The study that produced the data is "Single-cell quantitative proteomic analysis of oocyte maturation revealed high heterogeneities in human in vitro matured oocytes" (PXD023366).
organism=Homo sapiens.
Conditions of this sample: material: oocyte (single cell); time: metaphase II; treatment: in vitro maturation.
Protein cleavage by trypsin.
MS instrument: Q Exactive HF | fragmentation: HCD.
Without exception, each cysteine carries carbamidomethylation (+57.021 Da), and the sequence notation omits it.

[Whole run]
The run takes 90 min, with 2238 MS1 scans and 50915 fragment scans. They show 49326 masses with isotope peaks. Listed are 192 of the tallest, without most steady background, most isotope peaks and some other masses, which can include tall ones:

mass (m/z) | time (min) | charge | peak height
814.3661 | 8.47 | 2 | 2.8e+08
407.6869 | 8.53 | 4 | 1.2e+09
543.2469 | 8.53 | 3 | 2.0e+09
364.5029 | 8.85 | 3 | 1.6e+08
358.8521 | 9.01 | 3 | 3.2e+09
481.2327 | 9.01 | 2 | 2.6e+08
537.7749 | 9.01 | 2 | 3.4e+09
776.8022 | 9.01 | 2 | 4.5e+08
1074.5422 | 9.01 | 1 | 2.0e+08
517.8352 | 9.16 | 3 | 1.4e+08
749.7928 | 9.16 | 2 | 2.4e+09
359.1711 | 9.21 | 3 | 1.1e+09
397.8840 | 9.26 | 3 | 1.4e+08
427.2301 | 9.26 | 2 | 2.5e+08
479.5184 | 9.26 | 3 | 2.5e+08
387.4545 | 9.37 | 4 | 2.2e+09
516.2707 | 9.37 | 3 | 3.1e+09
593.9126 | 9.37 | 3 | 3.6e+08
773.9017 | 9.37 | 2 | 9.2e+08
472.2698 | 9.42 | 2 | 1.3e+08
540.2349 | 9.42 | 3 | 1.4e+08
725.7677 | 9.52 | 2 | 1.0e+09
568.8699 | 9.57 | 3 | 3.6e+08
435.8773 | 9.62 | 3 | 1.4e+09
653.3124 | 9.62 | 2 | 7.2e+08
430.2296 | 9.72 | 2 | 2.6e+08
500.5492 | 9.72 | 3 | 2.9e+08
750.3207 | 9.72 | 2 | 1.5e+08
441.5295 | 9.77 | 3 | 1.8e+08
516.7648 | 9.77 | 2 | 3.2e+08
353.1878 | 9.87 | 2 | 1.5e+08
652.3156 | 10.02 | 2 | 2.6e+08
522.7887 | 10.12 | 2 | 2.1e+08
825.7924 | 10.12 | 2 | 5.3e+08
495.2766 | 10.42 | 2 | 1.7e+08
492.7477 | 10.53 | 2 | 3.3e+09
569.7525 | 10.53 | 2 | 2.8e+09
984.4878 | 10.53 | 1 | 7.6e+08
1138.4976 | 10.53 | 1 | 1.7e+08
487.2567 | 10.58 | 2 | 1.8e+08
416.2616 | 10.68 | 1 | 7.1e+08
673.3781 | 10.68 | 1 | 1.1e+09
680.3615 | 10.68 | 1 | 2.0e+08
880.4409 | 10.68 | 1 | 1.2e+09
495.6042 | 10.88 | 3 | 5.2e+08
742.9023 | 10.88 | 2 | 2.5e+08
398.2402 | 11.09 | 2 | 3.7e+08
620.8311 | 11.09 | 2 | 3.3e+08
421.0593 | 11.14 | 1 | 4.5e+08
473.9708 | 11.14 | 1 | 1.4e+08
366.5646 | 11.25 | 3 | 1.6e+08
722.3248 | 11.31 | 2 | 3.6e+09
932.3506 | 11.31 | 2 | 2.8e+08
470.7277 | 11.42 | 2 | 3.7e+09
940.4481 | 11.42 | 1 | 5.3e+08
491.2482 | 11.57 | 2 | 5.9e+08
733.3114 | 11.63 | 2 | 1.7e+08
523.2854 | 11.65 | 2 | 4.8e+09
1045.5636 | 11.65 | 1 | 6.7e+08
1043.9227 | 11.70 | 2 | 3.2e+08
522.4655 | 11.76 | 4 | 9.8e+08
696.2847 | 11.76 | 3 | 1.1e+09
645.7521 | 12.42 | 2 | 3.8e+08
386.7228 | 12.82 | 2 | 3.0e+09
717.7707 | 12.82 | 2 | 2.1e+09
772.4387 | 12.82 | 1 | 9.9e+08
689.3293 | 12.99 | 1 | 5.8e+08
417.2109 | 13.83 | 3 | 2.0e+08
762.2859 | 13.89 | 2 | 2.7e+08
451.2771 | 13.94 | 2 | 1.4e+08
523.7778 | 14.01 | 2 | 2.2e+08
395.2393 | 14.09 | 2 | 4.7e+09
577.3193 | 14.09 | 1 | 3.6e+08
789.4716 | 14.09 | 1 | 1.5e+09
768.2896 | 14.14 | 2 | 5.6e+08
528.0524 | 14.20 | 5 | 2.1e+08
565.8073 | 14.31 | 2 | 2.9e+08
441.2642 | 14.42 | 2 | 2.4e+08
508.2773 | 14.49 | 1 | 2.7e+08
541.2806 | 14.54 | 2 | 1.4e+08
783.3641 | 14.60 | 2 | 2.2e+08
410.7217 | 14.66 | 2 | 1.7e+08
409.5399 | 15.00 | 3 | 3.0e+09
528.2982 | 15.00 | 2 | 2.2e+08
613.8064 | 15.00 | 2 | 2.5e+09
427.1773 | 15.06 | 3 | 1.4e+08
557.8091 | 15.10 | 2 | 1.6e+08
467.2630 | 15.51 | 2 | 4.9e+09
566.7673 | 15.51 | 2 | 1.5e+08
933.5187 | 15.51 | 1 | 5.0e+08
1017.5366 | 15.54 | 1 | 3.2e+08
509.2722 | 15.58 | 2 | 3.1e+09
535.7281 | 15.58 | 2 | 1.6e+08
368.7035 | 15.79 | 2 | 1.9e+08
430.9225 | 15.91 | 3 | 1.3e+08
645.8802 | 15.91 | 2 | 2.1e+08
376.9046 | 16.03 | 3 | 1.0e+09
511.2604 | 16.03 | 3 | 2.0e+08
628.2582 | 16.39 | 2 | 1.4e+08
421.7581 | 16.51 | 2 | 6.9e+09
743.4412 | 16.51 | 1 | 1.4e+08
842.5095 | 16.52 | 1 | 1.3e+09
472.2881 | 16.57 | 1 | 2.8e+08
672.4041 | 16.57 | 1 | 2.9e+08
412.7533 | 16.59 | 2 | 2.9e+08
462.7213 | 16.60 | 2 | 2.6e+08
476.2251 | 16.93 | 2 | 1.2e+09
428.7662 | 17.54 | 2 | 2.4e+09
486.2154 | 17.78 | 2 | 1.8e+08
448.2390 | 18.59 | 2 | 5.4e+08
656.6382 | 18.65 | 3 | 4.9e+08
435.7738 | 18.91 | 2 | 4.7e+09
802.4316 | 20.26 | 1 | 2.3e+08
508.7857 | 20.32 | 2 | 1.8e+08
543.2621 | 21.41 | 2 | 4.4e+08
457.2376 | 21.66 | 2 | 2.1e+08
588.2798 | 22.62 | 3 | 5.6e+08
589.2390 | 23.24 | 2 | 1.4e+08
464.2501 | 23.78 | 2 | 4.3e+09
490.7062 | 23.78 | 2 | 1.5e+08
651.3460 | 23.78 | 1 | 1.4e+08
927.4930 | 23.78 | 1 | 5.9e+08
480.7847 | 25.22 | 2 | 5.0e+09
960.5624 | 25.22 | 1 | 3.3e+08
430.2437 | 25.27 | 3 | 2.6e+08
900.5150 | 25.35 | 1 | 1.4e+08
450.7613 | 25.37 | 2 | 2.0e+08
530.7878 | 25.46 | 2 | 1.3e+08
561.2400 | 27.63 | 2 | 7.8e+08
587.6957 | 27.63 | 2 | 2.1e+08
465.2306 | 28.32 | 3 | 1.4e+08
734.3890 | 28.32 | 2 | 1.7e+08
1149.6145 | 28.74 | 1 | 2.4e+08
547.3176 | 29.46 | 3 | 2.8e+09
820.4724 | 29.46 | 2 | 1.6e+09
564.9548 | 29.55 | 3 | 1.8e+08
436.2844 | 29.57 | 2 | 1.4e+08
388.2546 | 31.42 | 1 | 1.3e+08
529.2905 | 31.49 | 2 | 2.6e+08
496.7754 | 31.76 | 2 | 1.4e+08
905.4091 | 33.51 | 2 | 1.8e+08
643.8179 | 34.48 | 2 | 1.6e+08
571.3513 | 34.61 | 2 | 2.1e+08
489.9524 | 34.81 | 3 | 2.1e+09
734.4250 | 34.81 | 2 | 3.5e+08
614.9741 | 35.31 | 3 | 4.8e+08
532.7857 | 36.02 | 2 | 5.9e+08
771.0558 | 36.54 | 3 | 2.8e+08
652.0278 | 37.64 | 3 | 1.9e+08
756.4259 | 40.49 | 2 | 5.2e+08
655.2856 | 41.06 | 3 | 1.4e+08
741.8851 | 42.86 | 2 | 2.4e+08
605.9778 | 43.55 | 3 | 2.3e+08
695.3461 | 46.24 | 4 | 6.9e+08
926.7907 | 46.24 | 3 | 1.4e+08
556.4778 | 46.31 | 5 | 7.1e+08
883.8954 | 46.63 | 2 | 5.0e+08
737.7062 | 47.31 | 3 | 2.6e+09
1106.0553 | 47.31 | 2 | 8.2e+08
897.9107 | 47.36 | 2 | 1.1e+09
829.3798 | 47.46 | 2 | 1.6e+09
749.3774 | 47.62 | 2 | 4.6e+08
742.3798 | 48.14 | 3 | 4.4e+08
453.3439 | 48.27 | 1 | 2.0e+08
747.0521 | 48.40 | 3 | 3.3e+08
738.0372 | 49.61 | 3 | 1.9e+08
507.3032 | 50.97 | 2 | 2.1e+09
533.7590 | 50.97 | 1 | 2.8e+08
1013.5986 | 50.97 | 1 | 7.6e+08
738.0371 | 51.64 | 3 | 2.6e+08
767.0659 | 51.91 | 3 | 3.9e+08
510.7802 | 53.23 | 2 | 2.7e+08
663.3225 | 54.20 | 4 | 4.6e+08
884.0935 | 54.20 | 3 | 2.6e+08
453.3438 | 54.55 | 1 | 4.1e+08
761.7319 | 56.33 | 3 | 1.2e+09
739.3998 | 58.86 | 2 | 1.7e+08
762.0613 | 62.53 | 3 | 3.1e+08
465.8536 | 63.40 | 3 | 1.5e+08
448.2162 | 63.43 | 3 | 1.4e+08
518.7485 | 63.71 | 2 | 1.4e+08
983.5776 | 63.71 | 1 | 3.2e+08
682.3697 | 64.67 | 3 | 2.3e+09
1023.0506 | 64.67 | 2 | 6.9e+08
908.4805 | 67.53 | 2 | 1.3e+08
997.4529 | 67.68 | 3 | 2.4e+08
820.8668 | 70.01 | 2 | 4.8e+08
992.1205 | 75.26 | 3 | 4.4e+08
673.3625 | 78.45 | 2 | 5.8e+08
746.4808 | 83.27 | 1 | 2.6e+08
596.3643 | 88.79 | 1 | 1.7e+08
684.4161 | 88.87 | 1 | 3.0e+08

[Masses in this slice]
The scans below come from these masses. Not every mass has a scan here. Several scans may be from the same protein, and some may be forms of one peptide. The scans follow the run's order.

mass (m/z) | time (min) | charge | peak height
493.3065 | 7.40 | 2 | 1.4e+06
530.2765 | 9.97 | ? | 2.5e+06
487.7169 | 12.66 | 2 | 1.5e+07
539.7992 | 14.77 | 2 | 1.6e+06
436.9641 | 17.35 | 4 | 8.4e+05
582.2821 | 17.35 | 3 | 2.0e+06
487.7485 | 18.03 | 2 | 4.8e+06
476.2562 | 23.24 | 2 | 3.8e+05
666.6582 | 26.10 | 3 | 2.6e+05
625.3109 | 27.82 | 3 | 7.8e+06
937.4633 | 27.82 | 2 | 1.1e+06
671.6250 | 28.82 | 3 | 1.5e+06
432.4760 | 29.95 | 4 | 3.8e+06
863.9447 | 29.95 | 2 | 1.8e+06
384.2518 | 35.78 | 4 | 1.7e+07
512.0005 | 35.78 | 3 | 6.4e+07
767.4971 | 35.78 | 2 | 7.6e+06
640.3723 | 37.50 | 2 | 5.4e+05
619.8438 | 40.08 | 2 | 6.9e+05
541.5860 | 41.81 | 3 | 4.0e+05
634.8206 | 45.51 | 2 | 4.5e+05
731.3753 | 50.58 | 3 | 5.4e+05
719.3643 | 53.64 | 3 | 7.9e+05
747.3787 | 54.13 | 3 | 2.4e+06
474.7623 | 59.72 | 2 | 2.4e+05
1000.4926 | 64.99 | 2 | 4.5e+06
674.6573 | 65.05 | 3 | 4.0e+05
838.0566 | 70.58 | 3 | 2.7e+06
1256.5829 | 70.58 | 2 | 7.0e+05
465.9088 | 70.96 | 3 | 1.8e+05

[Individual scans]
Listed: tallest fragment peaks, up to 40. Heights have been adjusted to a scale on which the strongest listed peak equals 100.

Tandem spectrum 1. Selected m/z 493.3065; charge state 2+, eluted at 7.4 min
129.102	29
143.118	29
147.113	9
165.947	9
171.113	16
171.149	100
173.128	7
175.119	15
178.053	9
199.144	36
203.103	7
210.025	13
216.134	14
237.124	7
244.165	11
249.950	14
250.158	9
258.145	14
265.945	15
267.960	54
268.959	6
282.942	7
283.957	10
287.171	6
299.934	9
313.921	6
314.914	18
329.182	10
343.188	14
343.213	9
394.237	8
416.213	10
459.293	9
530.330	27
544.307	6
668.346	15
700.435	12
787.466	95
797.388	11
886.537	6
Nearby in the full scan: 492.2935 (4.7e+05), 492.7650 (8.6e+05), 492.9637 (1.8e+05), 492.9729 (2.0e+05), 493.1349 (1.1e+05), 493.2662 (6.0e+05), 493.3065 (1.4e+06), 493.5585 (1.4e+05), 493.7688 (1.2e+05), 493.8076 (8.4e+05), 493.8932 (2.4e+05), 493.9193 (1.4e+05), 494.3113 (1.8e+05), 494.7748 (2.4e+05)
ID: VVSGIASKPK
Conf.: 0.99
Alternatives: none
Peak annotations: 129.102 is y1-H2O, 143.118 is int GI-CO, 147.113 is y1, 171.113 is int GI, 171.149 is a2, 199.144 is b2, 216.134 is int SK, 244.165 is y2, 258.145 is int SGI, 287.171 is int ASK, 329.182 is int SGIA, 394.237 is y8^2, 459.293 is y4, 530.330 is y5, 700.435 is y7, 787.466 is y8, 886.537 is y9

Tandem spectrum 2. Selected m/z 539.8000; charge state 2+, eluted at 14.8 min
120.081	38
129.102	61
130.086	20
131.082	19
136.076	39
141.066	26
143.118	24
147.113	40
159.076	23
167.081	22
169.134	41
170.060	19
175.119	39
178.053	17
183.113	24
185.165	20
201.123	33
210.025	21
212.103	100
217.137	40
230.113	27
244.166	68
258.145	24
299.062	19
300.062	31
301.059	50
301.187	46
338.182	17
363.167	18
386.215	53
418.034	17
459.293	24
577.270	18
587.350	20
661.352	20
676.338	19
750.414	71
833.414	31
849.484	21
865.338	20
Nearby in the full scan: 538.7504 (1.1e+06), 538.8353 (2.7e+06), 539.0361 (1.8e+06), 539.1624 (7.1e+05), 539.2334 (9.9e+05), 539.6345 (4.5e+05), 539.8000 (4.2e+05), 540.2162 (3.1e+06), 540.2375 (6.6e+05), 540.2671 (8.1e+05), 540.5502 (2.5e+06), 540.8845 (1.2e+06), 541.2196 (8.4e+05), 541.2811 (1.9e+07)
ID: ASAVYQALQK
Conf.: 0.99
Alternatives: none
Peak annotations: 129.102 is y1-H2O, 130.086 is y1-NH3, 131.082 is a2, 136.076 is imm(Y), 141.066 is b2-H2O, 147.113 is y1, 159.076 is b2, 212.103 is b3-H2O, 230.113 is b3, 258.145 is y2-NH3, 363.167 is int YQA, 459.293 is y4, 587.350 is y5, 750.414 is y6, 849.484 is y7

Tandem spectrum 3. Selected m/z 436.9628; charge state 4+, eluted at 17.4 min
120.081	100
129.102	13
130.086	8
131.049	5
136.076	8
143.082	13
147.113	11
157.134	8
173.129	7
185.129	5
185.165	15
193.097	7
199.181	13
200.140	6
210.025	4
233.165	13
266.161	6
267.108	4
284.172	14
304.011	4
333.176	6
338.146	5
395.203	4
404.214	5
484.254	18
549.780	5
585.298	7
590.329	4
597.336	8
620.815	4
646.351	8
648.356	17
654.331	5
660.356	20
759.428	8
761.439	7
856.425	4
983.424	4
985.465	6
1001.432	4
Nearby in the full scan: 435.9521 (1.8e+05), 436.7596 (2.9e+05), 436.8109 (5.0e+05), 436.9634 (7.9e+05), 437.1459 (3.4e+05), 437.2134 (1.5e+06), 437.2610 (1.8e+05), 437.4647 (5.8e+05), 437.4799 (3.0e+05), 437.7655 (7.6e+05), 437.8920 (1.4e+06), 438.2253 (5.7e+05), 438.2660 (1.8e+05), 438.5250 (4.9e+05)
ID: FLQEHGSDSFLAEHK
Conf.: 0.90
Alternatives: none
Peak annotations: 120.081 is imm(F), 129.102 is y1-H2O, 130.086 is y1-NH3, 147.113 is y1, 157.134 is int LA-CO, 185.129 is int LA, 233.165 is a2, 266.161 is y2-H2O, 267.108 is int EH, 284.172 is y2, 338.146 is int AEH, 395.203 is y3-H2O, 484.254 is y4, 597.336 is y5, 983.424 is b9-H2O, 1001.432 is b9

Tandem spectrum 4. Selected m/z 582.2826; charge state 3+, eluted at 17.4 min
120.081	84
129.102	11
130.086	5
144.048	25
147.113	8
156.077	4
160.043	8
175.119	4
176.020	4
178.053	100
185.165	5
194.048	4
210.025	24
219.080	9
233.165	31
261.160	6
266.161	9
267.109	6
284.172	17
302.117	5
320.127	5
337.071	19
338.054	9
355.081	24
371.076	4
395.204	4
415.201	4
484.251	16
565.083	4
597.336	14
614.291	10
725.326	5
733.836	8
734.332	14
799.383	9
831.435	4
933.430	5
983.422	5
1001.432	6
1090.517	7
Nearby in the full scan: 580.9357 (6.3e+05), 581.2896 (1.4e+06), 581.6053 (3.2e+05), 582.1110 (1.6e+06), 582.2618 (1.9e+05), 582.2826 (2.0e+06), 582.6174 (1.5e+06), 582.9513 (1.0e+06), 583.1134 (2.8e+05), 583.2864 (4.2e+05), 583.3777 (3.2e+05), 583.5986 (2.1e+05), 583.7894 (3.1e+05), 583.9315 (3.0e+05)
Same neutral mass as scan 3, at another charge and at about the same time. Recurring here: scan 3's b9, y1, y2, y4 and y5.
ID: FLQEHGSDSFLAEHK
Conf.: 0.99
Alternatives: none
Peak annotations: 120.081 is imm(F), 129.102 is y1-H2O, 130.086 is y1-NH3, 147.113 is y1, 233.165 is a2, 261.160 is b2, 266.161 is y2-H2O, 267.109 is int EH, 284.172 is y2, 395.204 is y3-H2O, 484.251 is y4, 597.336 is y5, 614.291 is y11^2, 733.836 is y13-H2O^2, 734.332 is y13-NH3^2, 831.435 is y7, 983.422 is b9-H2O, 1001.432 is b9, 1090.517 is y10

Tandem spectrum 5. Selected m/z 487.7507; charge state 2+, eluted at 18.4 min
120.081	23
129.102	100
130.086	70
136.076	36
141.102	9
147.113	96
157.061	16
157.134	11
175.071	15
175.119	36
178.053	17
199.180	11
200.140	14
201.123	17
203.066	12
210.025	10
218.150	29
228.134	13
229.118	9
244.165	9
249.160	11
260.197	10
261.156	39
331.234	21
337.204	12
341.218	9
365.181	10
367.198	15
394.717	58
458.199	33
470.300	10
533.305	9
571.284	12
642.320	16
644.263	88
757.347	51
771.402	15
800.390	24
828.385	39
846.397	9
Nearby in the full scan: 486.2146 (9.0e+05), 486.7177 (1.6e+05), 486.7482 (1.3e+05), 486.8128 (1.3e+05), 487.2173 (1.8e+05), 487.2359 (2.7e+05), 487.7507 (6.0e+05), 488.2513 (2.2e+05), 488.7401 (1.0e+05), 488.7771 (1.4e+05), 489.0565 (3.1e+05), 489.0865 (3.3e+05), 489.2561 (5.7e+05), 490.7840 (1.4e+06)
ID: KDAAQQDAK
Conf.: 0.98
Alternatives: none
Peak annotations: 129.102 is y1-H2O, 130.086 is y1-NH3, 147.113 is y1, 200.140 is y2-H2O, 201.123 is y2-NH3, 218.150 is y2, 571.284 is y5-H2O, 642.320 is b6, 757.347 is b7, 800.390 is a8, 828.385 is b8, 846.397 is y8

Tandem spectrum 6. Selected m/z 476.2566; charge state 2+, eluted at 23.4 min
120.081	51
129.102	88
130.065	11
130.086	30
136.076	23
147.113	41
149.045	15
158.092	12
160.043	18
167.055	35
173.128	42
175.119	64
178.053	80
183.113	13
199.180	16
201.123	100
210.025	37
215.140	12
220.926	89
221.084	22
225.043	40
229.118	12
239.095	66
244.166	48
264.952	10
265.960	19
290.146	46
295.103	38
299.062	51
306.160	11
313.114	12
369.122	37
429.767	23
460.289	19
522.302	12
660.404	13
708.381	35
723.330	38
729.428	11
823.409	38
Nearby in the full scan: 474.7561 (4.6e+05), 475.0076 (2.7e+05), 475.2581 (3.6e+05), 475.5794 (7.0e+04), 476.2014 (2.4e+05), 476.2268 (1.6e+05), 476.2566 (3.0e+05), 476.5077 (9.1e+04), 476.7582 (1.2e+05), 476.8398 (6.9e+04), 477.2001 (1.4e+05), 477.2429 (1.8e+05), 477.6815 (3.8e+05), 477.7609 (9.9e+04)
ID: KDWSLFR
Conf.: 0.99
Alternatives: none
Peak annotations: 120.081 is imm(F), 158.092 is y1-NH3, 175.119 is y1, 522.302 is y4, 708.381 is y5, 823.409 is y6

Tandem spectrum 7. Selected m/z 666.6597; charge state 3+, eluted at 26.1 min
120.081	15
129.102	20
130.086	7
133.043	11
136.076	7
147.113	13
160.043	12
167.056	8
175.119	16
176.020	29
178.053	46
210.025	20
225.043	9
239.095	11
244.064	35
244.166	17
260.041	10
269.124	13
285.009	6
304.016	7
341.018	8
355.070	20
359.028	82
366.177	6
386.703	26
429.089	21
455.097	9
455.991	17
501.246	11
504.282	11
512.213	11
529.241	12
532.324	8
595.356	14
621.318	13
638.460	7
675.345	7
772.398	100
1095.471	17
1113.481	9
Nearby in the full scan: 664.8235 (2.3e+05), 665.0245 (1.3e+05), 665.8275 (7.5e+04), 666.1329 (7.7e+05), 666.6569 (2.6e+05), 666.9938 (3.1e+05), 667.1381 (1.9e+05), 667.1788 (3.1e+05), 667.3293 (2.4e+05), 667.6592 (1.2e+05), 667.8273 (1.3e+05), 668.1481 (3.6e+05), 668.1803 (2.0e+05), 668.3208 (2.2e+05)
ID: APHAMISSCGTIPGNPYPK
Conf.: 0.90
Alternatives: none
Peak annotations: 129.102 is y1-H2O, 130.086 is y1-NH3, 133.043 is imm(C(cam)), 136.076 is imm(Y), 147.113 is y1, 244.166 is y2, 269.124 is int PGN, 366.177 is int PGNP, 386.703 is y7^2, 504.282 is y4, 529.241 is int PGNPY, 621.318 is b6, 675.345 is y6, 772.398 is y7, 1095.471 is b11-H2O, 1113.481 is b11

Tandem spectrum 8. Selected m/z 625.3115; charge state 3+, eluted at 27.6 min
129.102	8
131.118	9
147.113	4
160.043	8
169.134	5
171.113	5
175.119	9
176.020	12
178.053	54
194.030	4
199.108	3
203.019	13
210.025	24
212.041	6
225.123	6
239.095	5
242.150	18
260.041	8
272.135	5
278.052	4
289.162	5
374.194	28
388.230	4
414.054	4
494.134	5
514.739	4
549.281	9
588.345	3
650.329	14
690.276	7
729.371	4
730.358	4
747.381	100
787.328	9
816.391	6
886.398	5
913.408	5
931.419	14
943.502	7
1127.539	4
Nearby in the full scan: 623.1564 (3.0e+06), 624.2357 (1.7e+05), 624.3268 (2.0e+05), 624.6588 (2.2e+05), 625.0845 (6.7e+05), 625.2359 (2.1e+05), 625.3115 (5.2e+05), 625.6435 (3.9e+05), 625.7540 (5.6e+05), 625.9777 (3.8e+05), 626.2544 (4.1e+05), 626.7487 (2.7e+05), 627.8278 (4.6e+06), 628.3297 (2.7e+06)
ID: LQMEKGEDPVPTCLTR
Conf.: 0.99
Alternatives: none
Peak annotations: 171.113 is int PT-CO, 175.119 is y1, 199.108 is int PT, 225.123 is b2-NH3, 242.150 is b2, 374.194 is y6^2, 514.739 is b9^2, 549.281 is y4, 650.329 is y5, 729.371 is y6-H2O, 730.358 is y6-NH3, 747.381 is y6, 816.391 is b7, 913.408 is b8-H2O, 931.419 is b8, 943.502 is y8, 1127.539 is b10

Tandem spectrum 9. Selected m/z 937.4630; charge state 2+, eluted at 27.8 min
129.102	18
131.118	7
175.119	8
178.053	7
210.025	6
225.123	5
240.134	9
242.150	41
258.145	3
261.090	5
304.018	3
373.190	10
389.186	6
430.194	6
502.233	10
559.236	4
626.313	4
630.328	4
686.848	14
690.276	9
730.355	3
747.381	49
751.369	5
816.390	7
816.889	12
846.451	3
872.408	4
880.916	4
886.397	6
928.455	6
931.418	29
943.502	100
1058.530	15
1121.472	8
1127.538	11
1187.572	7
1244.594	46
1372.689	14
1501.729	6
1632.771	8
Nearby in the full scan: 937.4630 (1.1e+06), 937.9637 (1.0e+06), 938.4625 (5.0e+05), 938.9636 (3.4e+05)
Same neutral mass as scan 8, in a different charge state and at about the same time. The peaks in common include scan 8's b2, b7, b8, b10, y1, y6 and y8.
ID: LQMEKGEDPVPTCLTR
Conf.: 0.99
Alternatives: none
Peak annotations: 175.119 is y1, 225.123 is b2-NH3, 240.134 is int EK-H2O, 242.150 is b2, 258.145 is int EK, 261.090 is int ME, 373.190 is b3, 389.186 is int MEK, 430.194 is int KGED, 502.233 is b4, 630.328 is b5, 686.848 is y12^2, 730.355 is y6-NH3, 747.381 is y6, 751.369 is y13^2, 816.390 is b7, 816.889 is y14^2, 846.451 is y7, 872.408 is y15-NH3^2, 880.916 is y15^2, 928.455 is precursor-H2O^2, 931.418 is b8, 943.502 is y8, 1058.530 is y9, 1127.538 is b10, 1187.572 is y10, 1244.594 is y11, 1372.689 is y12, 1501.729 is y13, 1632.771 is y14

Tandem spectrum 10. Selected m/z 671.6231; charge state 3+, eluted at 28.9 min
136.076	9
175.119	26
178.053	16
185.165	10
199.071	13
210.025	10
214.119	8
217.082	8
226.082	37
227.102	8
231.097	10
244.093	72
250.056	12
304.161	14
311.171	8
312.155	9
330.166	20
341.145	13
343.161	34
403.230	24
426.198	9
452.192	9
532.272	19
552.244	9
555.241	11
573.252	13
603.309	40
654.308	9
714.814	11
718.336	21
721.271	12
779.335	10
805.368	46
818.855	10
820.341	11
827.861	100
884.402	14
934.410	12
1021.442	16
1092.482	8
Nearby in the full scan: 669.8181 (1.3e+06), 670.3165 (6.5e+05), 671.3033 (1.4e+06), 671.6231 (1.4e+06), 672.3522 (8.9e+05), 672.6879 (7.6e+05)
ID: ENLPENVTASESDAEVER, carrying an aluminium ion in place of three protons (+23.958 Da) at an undetermined site
Conf.: 0.90
Alternatives: none
Peak annotations: 175.119 is y1, 199.071 is int SE-H2O, 214.119 is int NV, 217.082 is int SE, 226.082 is b2-H2O, 244.093 is b2, 304.161 is y2, 403.230 is y3, 532.272 is y4, 603.309 is y5, 718.336 is y6, 721.271 is b6, 805.368 is y7, 820.341 is b7, 934.410 is y8, 1021.442 is y9, 1092.482 is y10

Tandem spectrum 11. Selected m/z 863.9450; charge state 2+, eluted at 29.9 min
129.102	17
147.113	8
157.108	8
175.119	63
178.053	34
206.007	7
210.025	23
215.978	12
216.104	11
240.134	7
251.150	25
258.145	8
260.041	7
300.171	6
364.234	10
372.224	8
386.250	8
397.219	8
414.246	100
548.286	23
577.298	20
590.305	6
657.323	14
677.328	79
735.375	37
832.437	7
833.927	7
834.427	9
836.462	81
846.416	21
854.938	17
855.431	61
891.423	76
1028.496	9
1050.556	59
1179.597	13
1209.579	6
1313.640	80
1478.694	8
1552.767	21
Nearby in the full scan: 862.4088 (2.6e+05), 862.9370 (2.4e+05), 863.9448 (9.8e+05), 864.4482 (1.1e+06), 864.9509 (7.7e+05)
ID: KERPPLDVDEMLER
Conf.: 0.90
Alternatives: none
Peak annotations: 157.108 is y1-H2O, 175.119 is y1, 240.134 is b2-H2O, 258.145 is b2, 386.250 is a3, 397.219 is b3-NH3, 414.246 is b3, 548.286 is y4, 590.305 is b10^2, 657.323 is y11^2, 677.328 is y5, 735.375 is y12^2, 836.462 is b7, 854.938 is precursor-H2O^2, 855.431 is precursor-NH3^2, 891.423 is y7, 1050.556 is b9, 1179.597 is b10, 1313.640 is y11, 1552.767 is b13

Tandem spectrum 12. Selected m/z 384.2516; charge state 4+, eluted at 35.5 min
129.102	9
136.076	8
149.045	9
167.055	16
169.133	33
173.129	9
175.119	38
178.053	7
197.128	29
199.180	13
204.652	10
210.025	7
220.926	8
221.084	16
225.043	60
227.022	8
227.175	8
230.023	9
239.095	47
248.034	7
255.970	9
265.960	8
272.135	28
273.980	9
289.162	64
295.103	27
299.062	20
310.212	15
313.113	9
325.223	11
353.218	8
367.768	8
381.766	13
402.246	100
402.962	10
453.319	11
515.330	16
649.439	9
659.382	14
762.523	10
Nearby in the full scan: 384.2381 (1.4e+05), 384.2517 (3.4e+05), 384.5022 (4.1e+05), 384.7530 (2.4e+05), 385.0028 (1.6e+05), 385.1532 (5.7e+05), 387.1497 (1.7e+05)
ID: KKPVPVLLGSLLNR
Conf.: 0.99
Alternatives: none
Peak annotations: 129.102 is b2^2, 169.133 is int PV-CO, 175.119 is y1, 197.128 is int PV, 199.180 is int LL-CO, 227.175 is int LL, 272.135 is y2-NH3, 289.162 is y2, 310.212 is int PVL, 325.223 is b6^2, 381.766 is b7^2, 402.246 is y3, 453.319 is b4, 515.330 is y4, 649.439 is b6, 659.382 is y6, 762.523 is b7

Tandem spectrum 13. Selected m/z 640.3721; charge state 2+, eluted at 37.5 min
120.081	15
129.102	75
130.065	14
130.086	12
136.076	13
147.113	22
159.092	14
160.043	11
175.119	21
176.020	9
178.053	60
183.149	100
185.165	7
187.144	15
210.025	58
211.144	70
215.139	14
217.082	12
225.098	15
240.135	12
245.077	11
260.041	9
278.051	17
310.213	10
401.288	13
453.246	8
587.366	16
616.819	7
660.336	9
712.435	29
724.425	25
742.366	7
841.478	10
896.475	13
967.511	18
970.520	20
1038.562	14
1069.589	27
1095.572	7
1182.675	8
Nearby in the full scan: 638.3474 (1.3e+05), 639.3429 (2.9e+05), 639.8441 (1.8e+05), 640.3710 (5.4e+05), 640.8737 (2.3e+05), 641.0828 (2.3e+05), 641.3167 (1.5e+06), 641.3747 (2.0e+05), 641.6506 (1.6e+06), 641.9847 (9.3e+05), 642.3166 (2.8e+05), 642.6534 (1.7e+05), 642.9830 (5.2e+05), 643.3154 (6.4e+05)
ID: PLVEEPQNLIK
Conf.: 0.90
Alternatives: none
Peak annotations: 129.102 is y1-H2O, 130.086 is y1-NH3, 147.113 is y1, 183.149 is a2, 211.144 is b2, 310.213 is b3, 453.246 is int PQNL, 712.435 is y6, 841.478 is y7, 970.520 is y8, 1069.589 is y9, 1182.675 is y10

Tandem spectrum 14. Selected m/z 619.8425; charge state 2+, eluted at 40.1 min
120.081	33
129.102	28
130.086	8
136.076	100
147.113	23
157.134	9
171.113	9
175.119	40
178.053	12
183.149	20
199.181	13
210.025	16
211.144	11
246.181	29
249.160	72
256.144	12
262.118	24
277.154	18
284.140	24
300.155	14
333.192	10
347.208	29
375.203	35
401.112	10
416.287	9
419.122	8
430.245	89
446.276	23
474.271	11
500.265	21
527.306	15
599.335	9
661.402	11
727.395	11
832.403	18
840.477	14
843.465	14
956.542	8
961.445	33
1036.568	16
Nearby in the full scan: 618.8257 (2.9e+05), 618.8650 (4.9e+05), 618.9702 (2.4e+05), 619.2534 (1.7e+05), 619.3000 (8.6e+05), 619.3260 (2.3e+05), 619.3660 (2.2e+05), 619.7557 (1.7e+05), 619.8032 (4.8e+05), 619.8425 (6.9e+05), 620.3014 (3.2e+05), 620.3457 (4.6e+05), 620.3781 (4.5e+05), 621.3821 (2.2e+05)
ID: ILAEEPIYIR + a sodium ion in place of a proton (+21.982 Da) (site open)
Conf.: 0.20
Alternatives: GIKGFEAEFIK, 0.10; none of these, 0.70
The evidence is split between these peptides.
Peak annotations (best match): 136.076 is imm(Y), 175.119 is y1, 199.181 is a2, 661.402 is y5

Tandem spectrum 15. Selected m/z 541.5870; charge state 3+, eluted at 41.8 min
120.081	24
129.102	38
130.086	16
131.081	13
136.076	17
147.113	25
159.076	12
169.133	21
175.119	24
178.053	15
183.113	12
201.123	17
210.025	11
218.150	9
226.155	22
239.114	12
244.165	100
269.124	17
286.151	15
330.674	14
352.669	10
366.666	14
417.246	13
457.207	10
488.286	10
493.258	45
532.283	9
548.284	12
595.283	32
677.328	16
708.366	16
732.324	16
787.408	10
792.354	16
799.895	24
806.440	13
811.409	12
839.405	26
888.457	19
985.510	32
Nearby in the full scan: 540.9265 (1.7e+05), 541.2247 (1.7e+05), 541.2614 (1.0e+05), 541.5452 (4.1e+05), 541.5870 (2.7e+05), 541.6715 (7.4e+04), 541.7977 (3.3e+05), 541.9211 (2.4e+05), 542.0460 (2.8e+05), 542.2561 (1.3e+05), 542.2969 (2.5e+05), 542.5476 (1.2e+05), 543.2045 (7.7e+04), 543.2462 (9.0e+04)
Compared with scan 11, this peptide measures about 104.14 Da lighter. Recurring here: that scan's y1, y4 and y5. Moved by the same mass: scan 11's b7 to 732.324 (b6 here).
ID: ERPPLDVDEMLER and an aluminium ion in place of three protons (+23.958 Da), position not fixed by the fragments
Conf.: 0.90
Alternatives: none
Peak annotations: 175.119 is y1, 286.151 is y2-H2O, 366.666 is b6^2, 417.246 is y3, 548.284 is y4, 677.328 is y5, 732.324 is b6, 792.354 is y6

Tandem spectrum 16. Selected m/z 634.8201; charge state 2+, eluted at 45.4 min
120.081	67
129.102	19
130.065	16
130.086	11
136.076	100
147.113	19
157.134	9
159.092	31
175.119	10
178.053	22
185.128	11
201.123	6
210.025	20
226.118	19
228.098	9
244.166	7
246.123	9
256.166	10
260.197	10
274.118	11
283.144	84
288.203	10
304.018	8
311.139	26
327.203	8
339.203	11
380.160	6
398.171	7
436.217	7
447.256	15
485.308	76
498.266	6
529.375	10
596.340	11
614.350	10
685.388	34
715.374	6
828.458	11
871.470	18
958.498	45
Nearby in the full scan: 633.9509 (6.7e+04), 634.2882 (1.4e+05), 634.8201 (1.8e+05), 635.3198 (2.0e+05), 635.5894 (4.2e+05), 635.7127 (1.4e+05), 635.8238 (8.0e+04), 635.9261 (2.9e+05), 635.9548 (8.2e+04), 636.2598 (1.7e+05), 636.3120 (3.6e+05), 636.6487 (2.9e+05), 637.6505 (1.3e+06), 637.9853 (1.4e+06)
ID: YFSWAEPQLK
Conf.: 0.99
Alternatives: none
Peak annotations: 120.081 is imm(F), 129.102 is y1-H2O, 130.086 is y1-NH3, 136.076 is imm(Y), 147.113 is y1, 159.092 is imm(W), 226.118 is int PQ, 246.123 is int SW-CO, 260.197 is y2, 274.118 is int SW, 283.144 is a2, 311.139 is b2, 339.203 is int PQL, 380.160 is b3-H2O, 398.171 is b3, 485.308 is y4, 596.340 is y5-H2O, 614.350 is y5, 685.388 is y6, 871.470 is y7, 958.498 is y8

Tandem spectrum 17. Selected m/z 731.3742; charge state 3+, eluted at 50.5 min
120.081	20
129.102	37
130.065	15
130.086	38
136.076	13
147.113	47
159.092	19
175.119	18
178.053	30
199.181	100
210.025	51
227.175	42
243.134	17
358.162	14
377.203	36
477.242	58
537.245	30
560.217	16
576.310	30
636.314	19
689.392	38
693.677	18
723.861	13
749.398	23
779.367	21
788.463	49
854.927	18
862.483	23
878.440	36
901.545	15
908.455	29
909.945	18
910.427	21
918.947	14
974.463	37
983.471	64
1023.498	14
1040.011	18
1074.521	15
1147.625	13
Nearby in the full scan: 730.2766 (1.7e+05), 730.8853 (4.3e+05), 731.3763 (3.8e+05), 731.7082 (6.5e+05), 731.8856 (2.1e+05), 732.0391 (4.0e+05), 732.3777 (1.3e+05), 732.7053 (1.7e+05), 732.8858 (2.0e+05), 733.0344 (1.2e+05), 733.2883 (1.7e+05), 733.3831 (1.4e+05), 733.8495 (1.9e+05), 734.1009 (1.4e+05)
ID: LLEEIEEKNPQLIIDTEK, carrying a potassium ion in place of a proton (+37.956 Da) at an undetermined site
Conf.: 0.40
Alternatives: none of these, 0.60
Peak annotations: 129.102 is y1-H2O, 130.086 is y1-NH3, 147.113 is y1, 199.181 is a2, 227.175 is b2, 243.134 is int LE, 377.203 is y3, 693.677 is y17^3, 908.455 is b15^2, 909.945 is y15-H2O^2, 910.427 is y15-NH3^2, 918.947 is y15^2, 974.463 is y16-H2O^2, 983.471 is y16^2, 1023.498 is b17^2, 1040.011 is y17^2

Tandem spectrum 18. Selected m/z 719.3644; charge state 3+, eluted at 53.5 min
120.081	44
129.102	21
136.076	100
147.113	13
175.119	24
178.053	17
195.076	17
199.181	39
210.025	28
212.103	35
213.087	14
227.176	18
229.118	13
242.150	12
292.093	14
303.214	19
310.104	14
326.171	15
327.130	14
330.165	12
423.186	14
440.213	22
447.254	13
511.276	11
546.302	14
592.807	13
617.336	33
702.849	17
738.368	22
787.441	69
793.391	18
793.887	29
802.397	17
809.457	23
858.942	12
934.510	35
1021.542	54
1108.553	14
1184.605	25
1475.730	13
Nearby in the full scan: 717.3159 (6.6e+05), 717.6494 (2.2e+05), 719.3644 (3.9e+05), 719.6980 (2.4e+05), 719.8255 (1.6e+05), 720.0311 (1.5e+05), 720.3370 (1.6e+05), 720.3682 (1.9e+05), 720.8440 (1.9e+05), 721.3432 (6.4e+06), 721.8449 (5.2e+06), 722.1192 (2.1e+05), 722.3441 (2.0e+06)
ID: NPDLIQAGYYSFGLANEKR
Conf.: 0.99
Alternatives: none
Peak annotations: 120.081 is imm(F), 136.076 is imm(Y), 175.119 is y1, 195.076 is b2-NH3, 199.181 is int LI-CO, 212.103 is b2, 213.087 is int PD, 227.176 is int LI, 229.118 is int DL, 242.150 is int IQ, 303.214 is y2, 310.104 is b3-NH3, 326.171 is int PDL, 327.130 is b3, 423.186 is b4-NH3, 440.213 is b4, 511.276 is y9^2, 546.302 is y4, 592.807 is y10^2, 617.336 is y5, 702.849 is y12^2, 738.368 is y13^2, 787.441 is y7, 793.391 is y14-H2O^2, 793.887 is y14-NH3^2, 802.397 is y14^2, 858.942 is y15^2, 934.510 is y8, 1021.542 is y9, 1184.605 is y10, 1475.730 is y13

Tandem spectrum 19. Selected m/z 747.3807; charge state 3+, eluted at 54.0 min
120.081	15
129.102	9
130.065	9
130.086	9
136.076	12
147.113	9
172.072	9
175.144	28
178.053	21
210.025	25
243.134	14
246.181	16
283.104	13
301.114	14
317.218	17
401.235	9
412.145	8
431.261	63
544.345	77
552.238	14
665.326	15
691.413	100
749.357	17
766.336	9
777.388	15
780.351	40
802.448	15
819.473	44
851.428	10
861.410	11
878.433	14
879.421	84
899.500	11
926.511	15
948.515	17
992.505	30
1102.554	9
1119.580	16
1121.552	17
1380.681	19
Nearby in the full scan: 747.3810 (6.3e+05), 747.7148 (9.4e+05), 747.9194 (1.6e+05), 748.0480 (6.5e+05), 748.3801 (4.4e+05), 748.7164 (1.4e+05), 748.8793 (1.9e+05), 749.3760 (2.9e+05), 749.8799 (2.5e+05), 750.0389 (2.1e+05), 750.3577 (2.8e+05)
ID: DM[Oxidation]IILEKSEFSALRAENEK with an M+1 precursor
Conf.: 0.50
Alternatives: NGVPNFLKDMARACQNYLK with an M+1 precursor, 0.15; none of these, 0.35
The evidence is split between these peptides.
Peak annotations (best match): 120.081 is imm(F), 129.102 is y1-H2O, 130.086 is y1-NH3, 147.113 is y1, 1380.681 is b12

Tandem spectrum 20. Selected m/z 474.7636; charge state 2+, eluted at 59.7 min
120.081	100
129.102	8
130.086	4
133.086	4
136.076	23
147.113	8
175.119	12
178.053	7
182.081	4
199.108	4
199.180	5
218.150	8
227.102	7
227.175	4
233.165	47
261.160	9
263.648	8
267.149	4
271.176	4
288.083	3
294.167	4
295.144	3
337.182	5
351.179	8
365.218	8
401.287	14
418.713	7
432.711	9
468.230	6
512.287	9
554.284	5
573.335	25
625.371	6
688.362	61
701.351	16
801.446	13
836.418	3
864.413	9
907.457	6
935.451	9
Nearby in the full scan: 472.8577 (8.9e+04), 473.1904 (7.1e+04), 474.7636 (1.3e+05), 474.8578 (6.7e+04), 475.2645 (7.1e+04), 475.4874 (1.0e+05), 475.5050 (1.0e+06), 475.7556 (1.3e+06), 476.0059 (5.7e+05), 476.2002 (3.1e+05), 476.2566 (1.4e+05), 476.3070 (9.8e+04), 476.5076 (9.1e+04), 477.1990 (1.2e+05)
ID: FLDGDILR
Conf.: 0.99
Alternatives: none
Peak annotations: 120.081 is imm(F), 175.119 is y1, 199.180 is int IL-CO, 227.175 is int IL, 233.165 is a2, 261.160 is b2, 271.176 is y2-NH3, 288.083 is int DGD, 401.287 is y3, 573.335 is y5, 688.362 is y6, 801.446 is y7

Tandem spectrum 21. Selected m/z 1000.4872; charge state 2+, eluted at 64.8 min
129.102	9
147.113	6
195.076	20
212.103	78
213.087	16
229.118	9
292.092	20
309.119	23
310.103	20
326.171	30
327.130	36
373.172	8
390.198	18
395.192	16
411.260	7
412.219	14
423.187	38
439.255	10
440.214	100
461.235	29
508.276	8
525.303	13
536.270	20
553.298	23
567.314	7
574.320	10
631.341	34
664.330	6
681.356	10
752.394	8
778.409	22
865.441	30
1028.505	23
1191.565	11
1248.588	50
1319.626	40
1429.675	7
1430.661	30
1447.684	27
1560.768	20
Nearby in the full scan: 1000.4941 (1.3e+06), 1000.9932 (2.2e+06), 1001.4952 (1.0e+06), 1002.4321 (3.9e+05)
Relative to scan 18, this peptide measures about 156.11 Da lighter. Shared peaks include scan 18's b2, b3 and b4. Moved by the same mass: that scan's y4 to 390.198 (y3 here), y5 to 461.235 (y4 here), y7 to 631.341 (y6 here), y8 to 778.409 (y7 here), y9 to 865.441 (y8 here).
ID: NPDLIQAGYYSFGLANEK
Conf.: 0.90
Alternatives: none
Peak annotations: 129.102 is y1-H2O, 147.113 is y1, 195.076 is b2-NH3, 212.103 is b2, 213.087 is int PD, 229.118 is int DL, 309.119 is b3-H2O, 310.103 is b3-NH3, 326.171 is int PDL, 327.130 is b3, 373.172 is y3-NH3, 390.198 is y3, 412.219 is a4, 423.187 is b4-NH3, 439.255 is int PDLI, 440.214 is b4, 461.235 is y4, 525.303 is a5, 536.270 is b5-NH3, 553.298 is b5, 567.314 is int PDLIQ, 574.320 is y5, 631.341 is y6, 664.330 is b6-NH3, 681.356 is b6, 752.394 is b7, 778.409 is y7, 865.441 is y8, 1028.505 is y9, 1191.565 is y10, 1248.588 is y11, 1319.626 is y12, 1429.675 is y13-H2O, 1430.661 is y13-NH3, 1447.684 is y13, 1560.768 is y14

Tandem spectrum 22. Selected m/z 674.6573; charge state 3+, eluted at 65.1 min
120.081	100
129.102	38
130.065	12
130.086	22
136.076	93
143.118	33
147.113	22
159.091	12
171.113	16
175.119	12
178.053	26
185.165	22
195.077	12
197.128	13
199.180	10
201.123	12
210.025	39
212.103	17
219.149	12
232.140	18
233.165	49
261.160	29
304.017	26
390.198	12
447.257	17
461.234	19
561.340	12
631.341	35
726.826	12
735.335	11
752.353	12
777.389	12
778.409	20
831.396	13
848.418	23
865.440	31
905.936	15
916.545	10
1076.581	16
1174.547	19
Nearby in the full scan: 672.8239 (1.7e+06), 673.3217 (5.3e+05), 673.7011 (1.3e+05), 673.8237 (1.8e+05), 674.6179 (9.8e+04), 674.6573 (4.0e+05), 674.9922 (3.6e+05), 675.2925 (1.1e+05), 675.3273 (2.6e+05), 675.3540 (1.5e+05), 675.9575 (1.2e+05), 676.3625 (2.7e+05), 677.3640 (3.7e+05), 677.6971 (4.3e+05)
ID: NPDLIQAGYYSFGLANEK plus a sodium ion in place of a proton (+21.982 Da), site not determined
Conf.: 0.40
Alternatives: none of these, 0.60
Peak annotations: 120.081 is imm(F), 129.102 is y1-H2O, 130.086 is y1-NH3, 136.076 is imm(Y), 143.118 is int GL-CO, 147.113 is y1, 171.113 is int GL, 195.077 is b2-NH3, 212.103 is b2, 390.198 is y3, 461.234 is y4, 631.341 is y6, 778.409 is y7, 831.396 is b8, 848.418 is y8-NH3, 865.440 is y8, 905.936 is y16^2, 1174.547 is y10-NH3

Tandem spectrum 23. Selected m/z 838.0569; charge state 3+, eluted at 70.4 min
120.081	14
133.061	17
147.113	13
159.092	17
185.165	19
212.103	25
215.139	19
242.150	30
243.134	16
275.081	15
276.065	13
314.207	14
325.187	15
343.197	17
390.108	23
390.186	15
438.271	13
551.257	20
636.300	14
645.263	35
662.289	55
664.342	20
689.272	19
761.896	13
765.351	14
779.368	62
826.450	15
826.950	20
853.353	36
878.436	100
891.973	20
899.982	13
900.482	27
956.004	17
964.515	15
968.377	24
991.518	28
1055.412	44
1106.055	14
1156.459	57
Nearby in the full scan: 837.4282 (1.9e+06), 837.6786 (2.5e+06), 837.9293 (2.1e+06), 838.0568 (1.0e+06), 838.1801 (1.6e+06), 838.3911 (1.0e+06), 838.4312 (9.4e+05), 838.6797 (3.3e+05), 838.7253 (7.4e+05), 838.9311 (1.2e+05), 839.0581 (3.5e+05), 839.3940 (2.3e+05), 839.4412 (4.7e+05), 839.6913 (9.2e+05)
ID: LQTLVLWNCDITSDGCCDLTK
Conf.: 0.90
Alternatives: none
Peak annotations: 147.113 is y1, 159.092 is imm(W), 242.150 is b2, 314.207 is int TLV, 325.187 is b3-H2O, 343.197 is b3, 390.108 is int NCD, 438.271 is b4-H2O, 636.300 is y5, 853.353 is y7, 968.377 is y8, 1055.412 is y9, 1156.459 is y10

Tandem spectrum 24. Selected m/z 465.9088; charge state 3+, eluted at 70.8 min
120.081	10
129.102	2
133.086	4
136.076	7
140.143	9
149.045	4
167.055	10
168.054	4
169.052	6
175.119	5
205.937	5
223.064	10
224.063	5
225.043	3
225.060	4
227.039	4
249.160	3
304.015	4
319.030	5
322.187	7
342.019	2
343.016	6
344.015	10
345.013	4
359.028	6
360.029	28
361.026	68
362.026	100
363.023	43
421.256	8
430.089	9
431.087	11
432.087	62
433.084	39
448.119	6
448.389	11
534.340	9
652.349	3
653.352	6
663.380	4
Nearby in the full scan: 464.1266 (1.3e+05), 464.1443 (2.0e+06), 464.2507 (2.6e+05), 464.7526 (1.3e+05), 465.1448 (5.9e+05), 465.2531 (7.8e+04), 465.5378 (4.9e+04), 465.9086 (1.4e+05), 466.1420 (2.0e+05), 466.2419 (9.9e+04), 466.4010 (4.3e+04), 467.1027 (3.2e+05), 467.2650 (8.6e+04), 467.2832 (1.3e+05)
ID: LGPCSFAELVFR
Conf.: 0.90
Alternatives: none
Peak annotations: 120.081 is imm(F), 175.119 is y1, 322.187 is y2, 421.256 is y3, 534.340 is y4, 663.380 is y5

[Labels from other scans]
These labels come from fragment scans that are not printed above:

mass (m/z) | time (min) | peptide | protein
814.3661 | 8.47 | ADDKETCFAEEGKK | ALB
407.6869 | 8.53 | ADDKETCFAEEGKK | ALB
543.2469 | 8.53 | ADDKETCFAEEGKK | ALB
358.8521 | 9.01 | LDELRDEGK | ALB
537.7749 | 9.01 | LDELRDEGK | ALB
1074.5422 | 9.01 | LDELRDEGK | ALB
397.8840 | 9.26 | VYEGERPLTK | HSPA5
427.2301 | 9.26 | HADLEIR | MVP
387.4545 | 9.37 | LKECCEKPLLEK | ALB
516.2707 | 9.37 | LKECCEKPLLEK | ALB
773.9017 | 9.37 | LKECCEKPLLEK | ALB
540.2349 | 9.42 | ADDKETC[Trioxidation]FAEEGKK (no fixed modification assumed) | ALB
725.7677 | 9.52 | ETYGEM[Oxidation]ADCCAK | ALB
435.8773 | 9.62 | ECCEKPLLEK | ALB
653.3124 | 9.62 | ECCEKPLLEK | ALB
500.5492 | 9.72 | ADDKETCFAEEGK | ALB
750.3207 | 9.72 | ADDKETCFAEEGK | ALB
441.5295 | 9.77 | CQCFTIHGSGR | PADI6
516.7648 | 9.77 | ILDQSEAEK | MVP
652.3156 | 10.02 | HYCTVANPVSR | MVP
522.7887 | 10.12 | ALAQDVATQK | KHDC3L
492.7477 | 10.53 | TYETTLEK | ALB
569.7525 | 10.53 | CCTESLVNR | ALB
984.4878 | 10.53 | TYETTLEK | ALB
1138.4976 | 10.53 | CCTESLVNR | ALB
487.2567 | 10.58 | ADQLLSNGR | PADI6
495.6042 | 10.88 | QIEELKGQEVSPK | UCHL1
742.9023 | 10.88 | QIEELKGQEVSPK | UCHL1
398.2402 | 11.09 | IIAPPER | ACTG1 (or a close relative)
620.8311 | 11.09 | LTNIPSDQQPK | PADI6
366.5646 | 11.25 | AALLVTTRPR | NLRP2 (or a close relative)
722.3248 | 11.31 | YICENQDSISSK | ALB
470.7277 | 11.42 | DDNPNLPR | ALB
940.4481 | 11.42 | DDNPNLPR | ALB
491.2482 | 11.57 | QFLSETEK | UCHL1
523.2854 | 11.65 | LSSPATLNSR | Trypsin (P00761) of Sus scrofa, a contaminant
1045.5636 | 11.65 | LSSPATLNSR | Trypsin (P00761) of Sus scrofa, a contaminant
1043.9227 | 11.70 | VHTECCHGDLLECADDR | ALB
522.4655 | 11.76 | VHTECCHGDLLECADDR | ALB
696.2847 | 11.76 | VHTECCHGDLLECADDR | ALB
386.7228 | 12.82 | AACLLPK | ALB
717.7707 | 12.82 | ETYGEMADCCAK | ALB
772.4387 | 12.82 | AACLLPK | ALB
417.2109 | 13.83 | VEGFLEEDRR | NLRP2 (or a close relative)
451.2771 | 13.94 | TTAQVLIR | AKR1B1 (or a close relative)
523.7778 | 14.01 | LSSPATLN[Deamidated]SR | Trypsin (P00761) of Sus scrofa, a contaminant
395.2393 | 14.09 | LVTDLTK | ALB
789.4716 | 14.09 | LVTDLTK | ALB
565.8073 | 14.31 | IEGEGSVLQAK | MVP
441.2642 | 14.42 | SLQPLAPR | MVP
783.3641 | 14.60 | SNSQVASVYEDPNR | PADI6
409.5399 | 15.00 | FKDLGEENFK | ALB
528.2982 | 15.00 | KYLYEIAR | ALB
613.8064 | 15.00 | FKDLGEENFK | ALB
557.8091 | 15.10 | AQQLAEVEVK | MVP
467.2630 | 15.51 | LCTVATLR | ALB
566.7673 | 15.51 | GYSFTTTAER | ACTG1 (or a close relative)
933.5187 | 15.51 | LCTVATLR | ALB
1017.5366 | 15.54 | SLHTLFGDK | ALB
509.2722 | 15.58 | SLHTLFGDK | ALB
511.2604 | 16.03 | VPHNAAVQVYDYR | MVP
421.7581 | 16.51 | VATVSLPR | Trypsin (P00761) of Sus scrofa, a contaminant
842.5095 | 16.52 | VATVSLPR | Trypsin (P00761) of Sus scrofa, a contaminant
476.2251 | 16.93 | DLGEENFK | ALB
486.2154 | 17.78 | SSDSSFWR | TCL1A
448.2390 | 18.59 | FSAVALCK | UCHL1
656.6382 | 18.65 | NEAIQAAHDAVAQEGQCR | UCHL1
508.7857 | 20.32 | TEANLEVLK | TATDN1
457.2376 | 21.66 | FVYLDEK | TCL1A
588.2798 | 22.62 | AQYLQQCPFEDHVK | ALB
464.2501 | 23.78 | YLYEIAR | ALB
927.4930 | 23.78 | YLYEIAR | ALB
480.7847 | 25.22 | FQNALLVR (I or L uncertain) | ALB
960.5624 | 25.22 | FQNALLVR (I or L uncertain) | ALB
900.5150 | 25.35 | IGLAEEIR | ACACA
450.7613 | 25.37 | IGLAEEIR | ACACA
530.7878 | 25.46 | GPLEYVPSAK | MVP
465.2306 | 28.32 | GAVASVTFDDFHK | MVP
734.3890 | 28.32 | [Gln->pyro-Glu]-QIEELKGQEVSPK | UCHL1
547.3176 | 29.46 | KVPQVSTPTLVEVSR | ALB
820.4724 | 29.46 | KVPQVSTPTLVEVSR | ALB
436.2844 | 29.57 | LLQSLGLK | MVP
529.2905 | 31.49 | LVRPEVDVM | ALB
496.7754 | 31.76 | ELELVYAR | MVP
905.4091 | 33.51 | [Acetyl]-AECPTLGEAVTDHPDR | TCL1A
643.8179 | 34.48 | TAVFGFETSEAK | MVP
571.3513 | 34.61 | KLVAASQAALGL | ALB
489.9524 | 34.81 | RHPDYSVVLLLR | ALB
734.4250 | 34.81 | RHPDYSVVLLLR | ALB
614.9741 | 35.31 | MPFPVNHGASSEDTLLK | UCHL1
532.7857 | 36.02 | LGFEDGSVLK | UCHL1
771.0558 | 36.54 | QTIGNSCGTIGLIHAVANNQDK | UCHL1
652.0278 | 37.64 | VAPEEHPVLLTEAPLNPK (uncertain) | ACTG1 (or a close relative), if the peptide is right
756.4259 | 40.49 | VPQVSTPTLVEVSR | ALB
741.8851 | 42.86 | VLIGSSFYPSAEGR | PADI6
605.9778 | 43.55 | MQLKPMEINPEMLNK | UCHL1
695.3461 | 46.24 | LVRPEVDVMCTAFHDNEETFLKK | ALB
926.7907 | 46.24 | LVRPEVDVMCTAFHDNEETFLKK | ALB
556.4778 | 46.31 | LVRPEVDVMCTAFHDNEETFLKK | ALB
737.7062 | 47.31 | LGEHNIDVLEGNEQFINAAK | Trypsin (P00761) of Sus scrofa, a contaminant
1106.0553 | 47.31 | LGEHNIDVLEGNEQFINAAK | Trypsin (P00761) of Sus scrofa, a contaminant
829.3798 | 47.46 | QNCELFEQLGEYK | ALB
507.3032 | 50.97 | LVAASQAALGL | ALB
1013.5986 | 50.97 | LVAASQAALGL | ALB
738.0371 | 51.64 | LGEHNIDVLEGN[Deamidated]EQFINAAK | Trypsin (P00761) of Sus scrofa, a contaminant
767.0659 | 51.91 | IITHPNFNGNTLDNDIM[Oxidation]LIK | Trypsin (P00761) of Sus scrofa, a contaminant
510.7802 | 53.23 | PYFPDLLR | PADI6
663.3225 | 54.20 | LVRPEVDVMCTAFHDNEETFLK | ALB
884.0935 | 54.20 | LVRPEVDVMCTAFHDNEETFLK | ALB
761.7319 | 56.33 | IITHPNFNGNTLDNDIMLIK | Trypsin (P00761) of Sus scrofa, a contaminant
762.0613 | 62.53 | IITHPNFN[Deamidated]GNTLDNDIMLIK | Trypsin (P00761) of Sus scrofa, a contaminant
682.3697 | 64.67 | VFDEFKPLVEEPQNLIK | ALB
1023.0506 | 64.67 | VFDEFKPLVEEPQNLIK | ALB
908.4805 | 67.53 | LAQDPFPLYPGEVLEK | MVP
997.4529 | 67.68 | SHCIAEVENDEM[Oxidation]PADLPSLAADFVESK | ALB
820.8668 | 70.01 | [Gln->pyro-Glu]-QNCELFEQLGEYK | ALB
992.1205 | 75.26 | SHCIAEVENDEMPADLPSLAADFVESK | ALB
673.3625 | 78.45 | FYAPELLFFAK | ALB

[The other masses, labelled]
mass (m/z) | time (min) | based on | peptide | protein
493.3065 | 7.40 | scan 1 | VVSGIASKPK | DLGAP5
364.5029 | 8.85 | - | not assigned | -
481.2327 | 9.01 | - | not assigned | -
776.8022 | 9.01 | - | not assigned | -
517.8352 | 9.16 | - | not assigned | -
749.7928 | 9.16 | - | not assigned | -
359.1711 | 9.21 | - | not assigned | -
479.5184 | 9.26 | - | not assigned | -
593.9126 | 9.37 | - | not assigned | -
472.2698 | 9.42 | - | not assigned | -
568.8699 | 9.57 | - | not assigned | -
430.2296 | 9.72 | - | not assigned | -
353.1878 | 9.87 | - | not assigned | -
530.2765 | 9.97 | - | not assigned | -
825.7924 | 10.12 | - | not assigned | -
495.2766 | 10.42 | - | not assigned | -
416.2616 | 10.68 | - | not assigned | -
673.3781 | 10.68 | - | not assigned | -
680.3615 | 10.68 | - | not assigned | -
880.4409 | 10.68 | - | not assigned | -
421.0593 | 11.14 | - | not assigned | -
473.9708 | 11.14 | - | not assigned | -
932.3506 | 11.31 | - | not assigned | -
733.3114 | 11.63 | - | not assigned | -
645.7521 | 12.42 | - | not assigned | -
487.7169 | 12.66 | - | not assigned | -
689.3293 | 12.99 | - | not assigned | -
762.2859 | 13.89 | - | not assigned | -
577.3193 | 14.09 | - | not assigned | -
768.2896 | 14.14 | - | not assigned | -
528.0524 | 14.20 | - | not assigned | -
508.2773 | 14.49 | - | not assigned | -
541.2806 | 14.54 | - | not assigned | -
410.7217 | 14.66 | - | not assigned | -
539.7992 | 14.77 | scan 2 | ASAVYQALQK | LYPLAL1
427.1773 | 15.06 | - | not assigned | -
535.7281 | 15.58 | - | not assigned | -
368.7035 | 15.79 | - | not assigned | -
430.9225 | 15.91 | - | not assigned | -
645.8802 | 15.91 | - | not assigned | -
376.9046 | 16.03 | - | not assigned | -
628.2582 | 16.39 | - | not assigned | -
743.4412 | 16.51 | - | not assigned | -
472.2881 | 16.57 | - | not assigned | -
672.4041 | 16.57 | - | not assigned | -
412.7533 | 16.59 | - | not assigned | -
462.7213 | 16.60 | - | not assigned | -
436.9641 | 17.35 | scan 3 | FLQEHGSDSFLAEHK | FKBP3
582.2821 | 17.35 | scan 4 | FLQEHGSDSFLAEHK | FKBP3
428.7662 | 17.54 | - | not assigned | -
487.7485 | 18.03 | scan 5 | KDAAQQDAK | UBFD1
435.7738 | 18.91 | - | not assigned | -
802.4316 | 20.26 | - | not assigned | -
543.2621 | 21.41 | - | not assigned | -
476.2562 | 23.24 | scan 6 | KDWSLFR | PIGT
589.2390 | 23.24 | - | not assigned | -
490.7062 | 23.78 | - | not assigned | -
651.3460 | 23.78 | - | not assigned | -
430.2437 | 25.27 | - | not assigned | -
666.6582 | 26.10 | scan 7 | APHAMISSCGTIPGNPYPK | PROSER1
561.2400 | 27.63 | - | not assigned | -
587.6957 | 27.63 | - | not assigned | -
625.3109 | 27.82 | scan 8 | LQMEKGEDPVPTCLTR | NLRP2 (or a close relative)
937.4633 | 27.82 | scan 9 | LQMEKGEDPVPTCLTR | NLRP2 (or a close relative)
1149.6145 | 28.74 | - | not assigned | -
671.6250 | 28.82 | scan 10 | ENLPENVTASESDAEVER with an aluminium ion in place of three protons (+23.958 Da) (unlocalised) | NLRP2
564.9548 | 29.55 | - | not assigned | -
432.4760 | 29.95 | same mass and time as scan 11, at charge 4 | KERPPLDVDEMLER | NLRP2
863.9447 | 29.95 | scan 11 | KERPPLDVDEMLER | NLRP2
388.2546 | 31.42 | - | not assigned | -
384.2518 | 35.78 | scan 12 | KKPVPVLLGSLLNR | NLRP2
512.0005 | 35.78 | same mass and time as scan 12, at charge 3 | KKPVPVLLGSLLNR | NLRP2
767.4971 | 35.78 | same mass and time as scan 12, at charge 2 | KKPVPVLLGSLLNR | NLRP2
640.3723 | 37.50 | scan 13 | PLVEEPQNLIK | ALB
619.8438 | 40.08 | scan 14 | ILAEEPIYIR, carrying a sodium ion in place of a proton (+21.982 Da) at an undetermined site (only a guess) | NLRP2, if the peptide is right
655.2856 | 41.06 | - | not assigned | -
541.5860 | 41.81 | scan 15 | ERPPLDVDEMLER with an aluminium ion in place of three protons (+23.958 Da) (unlocalised) | NLRP2
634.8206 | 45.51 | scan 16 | YFSWAEPQLK | PROSER1
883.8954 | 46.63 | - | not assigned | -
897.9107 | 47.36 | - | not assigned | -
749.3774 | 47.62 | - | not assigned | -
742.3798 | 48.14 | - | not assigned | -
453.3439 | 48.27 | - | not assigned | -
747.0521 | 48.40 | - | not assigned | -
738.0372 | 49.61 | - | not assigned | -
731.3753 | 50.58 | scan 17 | LLEEIEEKNPQLIIDTEK with a potassium ion in place of a proton (+37.956 Da) (unlocalised) (only a guess) | NLRP2, if the peptide is right
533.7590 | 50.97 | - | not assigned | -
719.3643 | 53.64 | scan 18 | NPDLIQAGYYSFGLANEKR | NLRP2
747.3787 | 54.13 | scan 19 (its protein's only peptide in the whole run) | DM[Oxidation]IILEKSEFSALRAENEK with an M+1 precursor (only a guess) | MCUR1, if the peptide is right (rests on one peptide)
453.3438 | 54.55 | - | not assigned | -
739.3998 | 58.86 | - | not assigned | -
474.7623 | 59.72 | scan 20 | FLDGDILR | NLRP2 (or a close relative)
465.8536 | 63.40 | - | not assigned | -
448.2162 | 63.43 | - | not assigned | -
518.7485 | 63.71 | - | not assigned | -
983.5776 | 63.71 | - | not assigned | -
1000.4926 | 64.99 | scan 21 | NPDLIQAGYYSFGLANEK | NLRP2
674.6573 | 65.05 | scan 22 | NPDLIQAGYYSFGLANEK with a sodium ion in place of a proton (+21.982 Da); the site is not settled (only a guess) | NLRP2, if the peptide is right
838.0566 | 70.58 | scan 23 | LQTLVLWNCDITSDGCCDLTK | NLRP2
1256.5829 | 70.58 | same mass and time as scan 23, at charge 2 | LQTLVLWNCDITSDGCCDLTK | NLRP2
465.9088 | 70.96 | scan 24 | LGPCSFAELVFR | NLRP2
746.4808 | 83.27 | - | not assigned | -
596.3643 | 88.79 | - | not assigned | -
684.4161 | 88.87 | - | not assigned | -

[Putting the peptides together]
- Scans 7 and 16: 2 peptides of Proline and serine-rich protein 1 (PROSER1, Q86XN7). These scans cover residues 44-53 and 131-149 of its 944 residues.
- Scans 8, 9, 10, 11, 12, 15, 18, 20, 21, 23 and 24: 10 peptides of NACHT, LRR and PYD domains-containing protein 2 (NLRP2, Q9NX02). These scans cover residues 113-126, 253-264, 311-324, 410-425, 483-490, 547-565, 660-677 and 899-919 of its 1062 residues. 2 of the peptides could also come from a close relative. Scans 14, 17 and 22 may belong here too.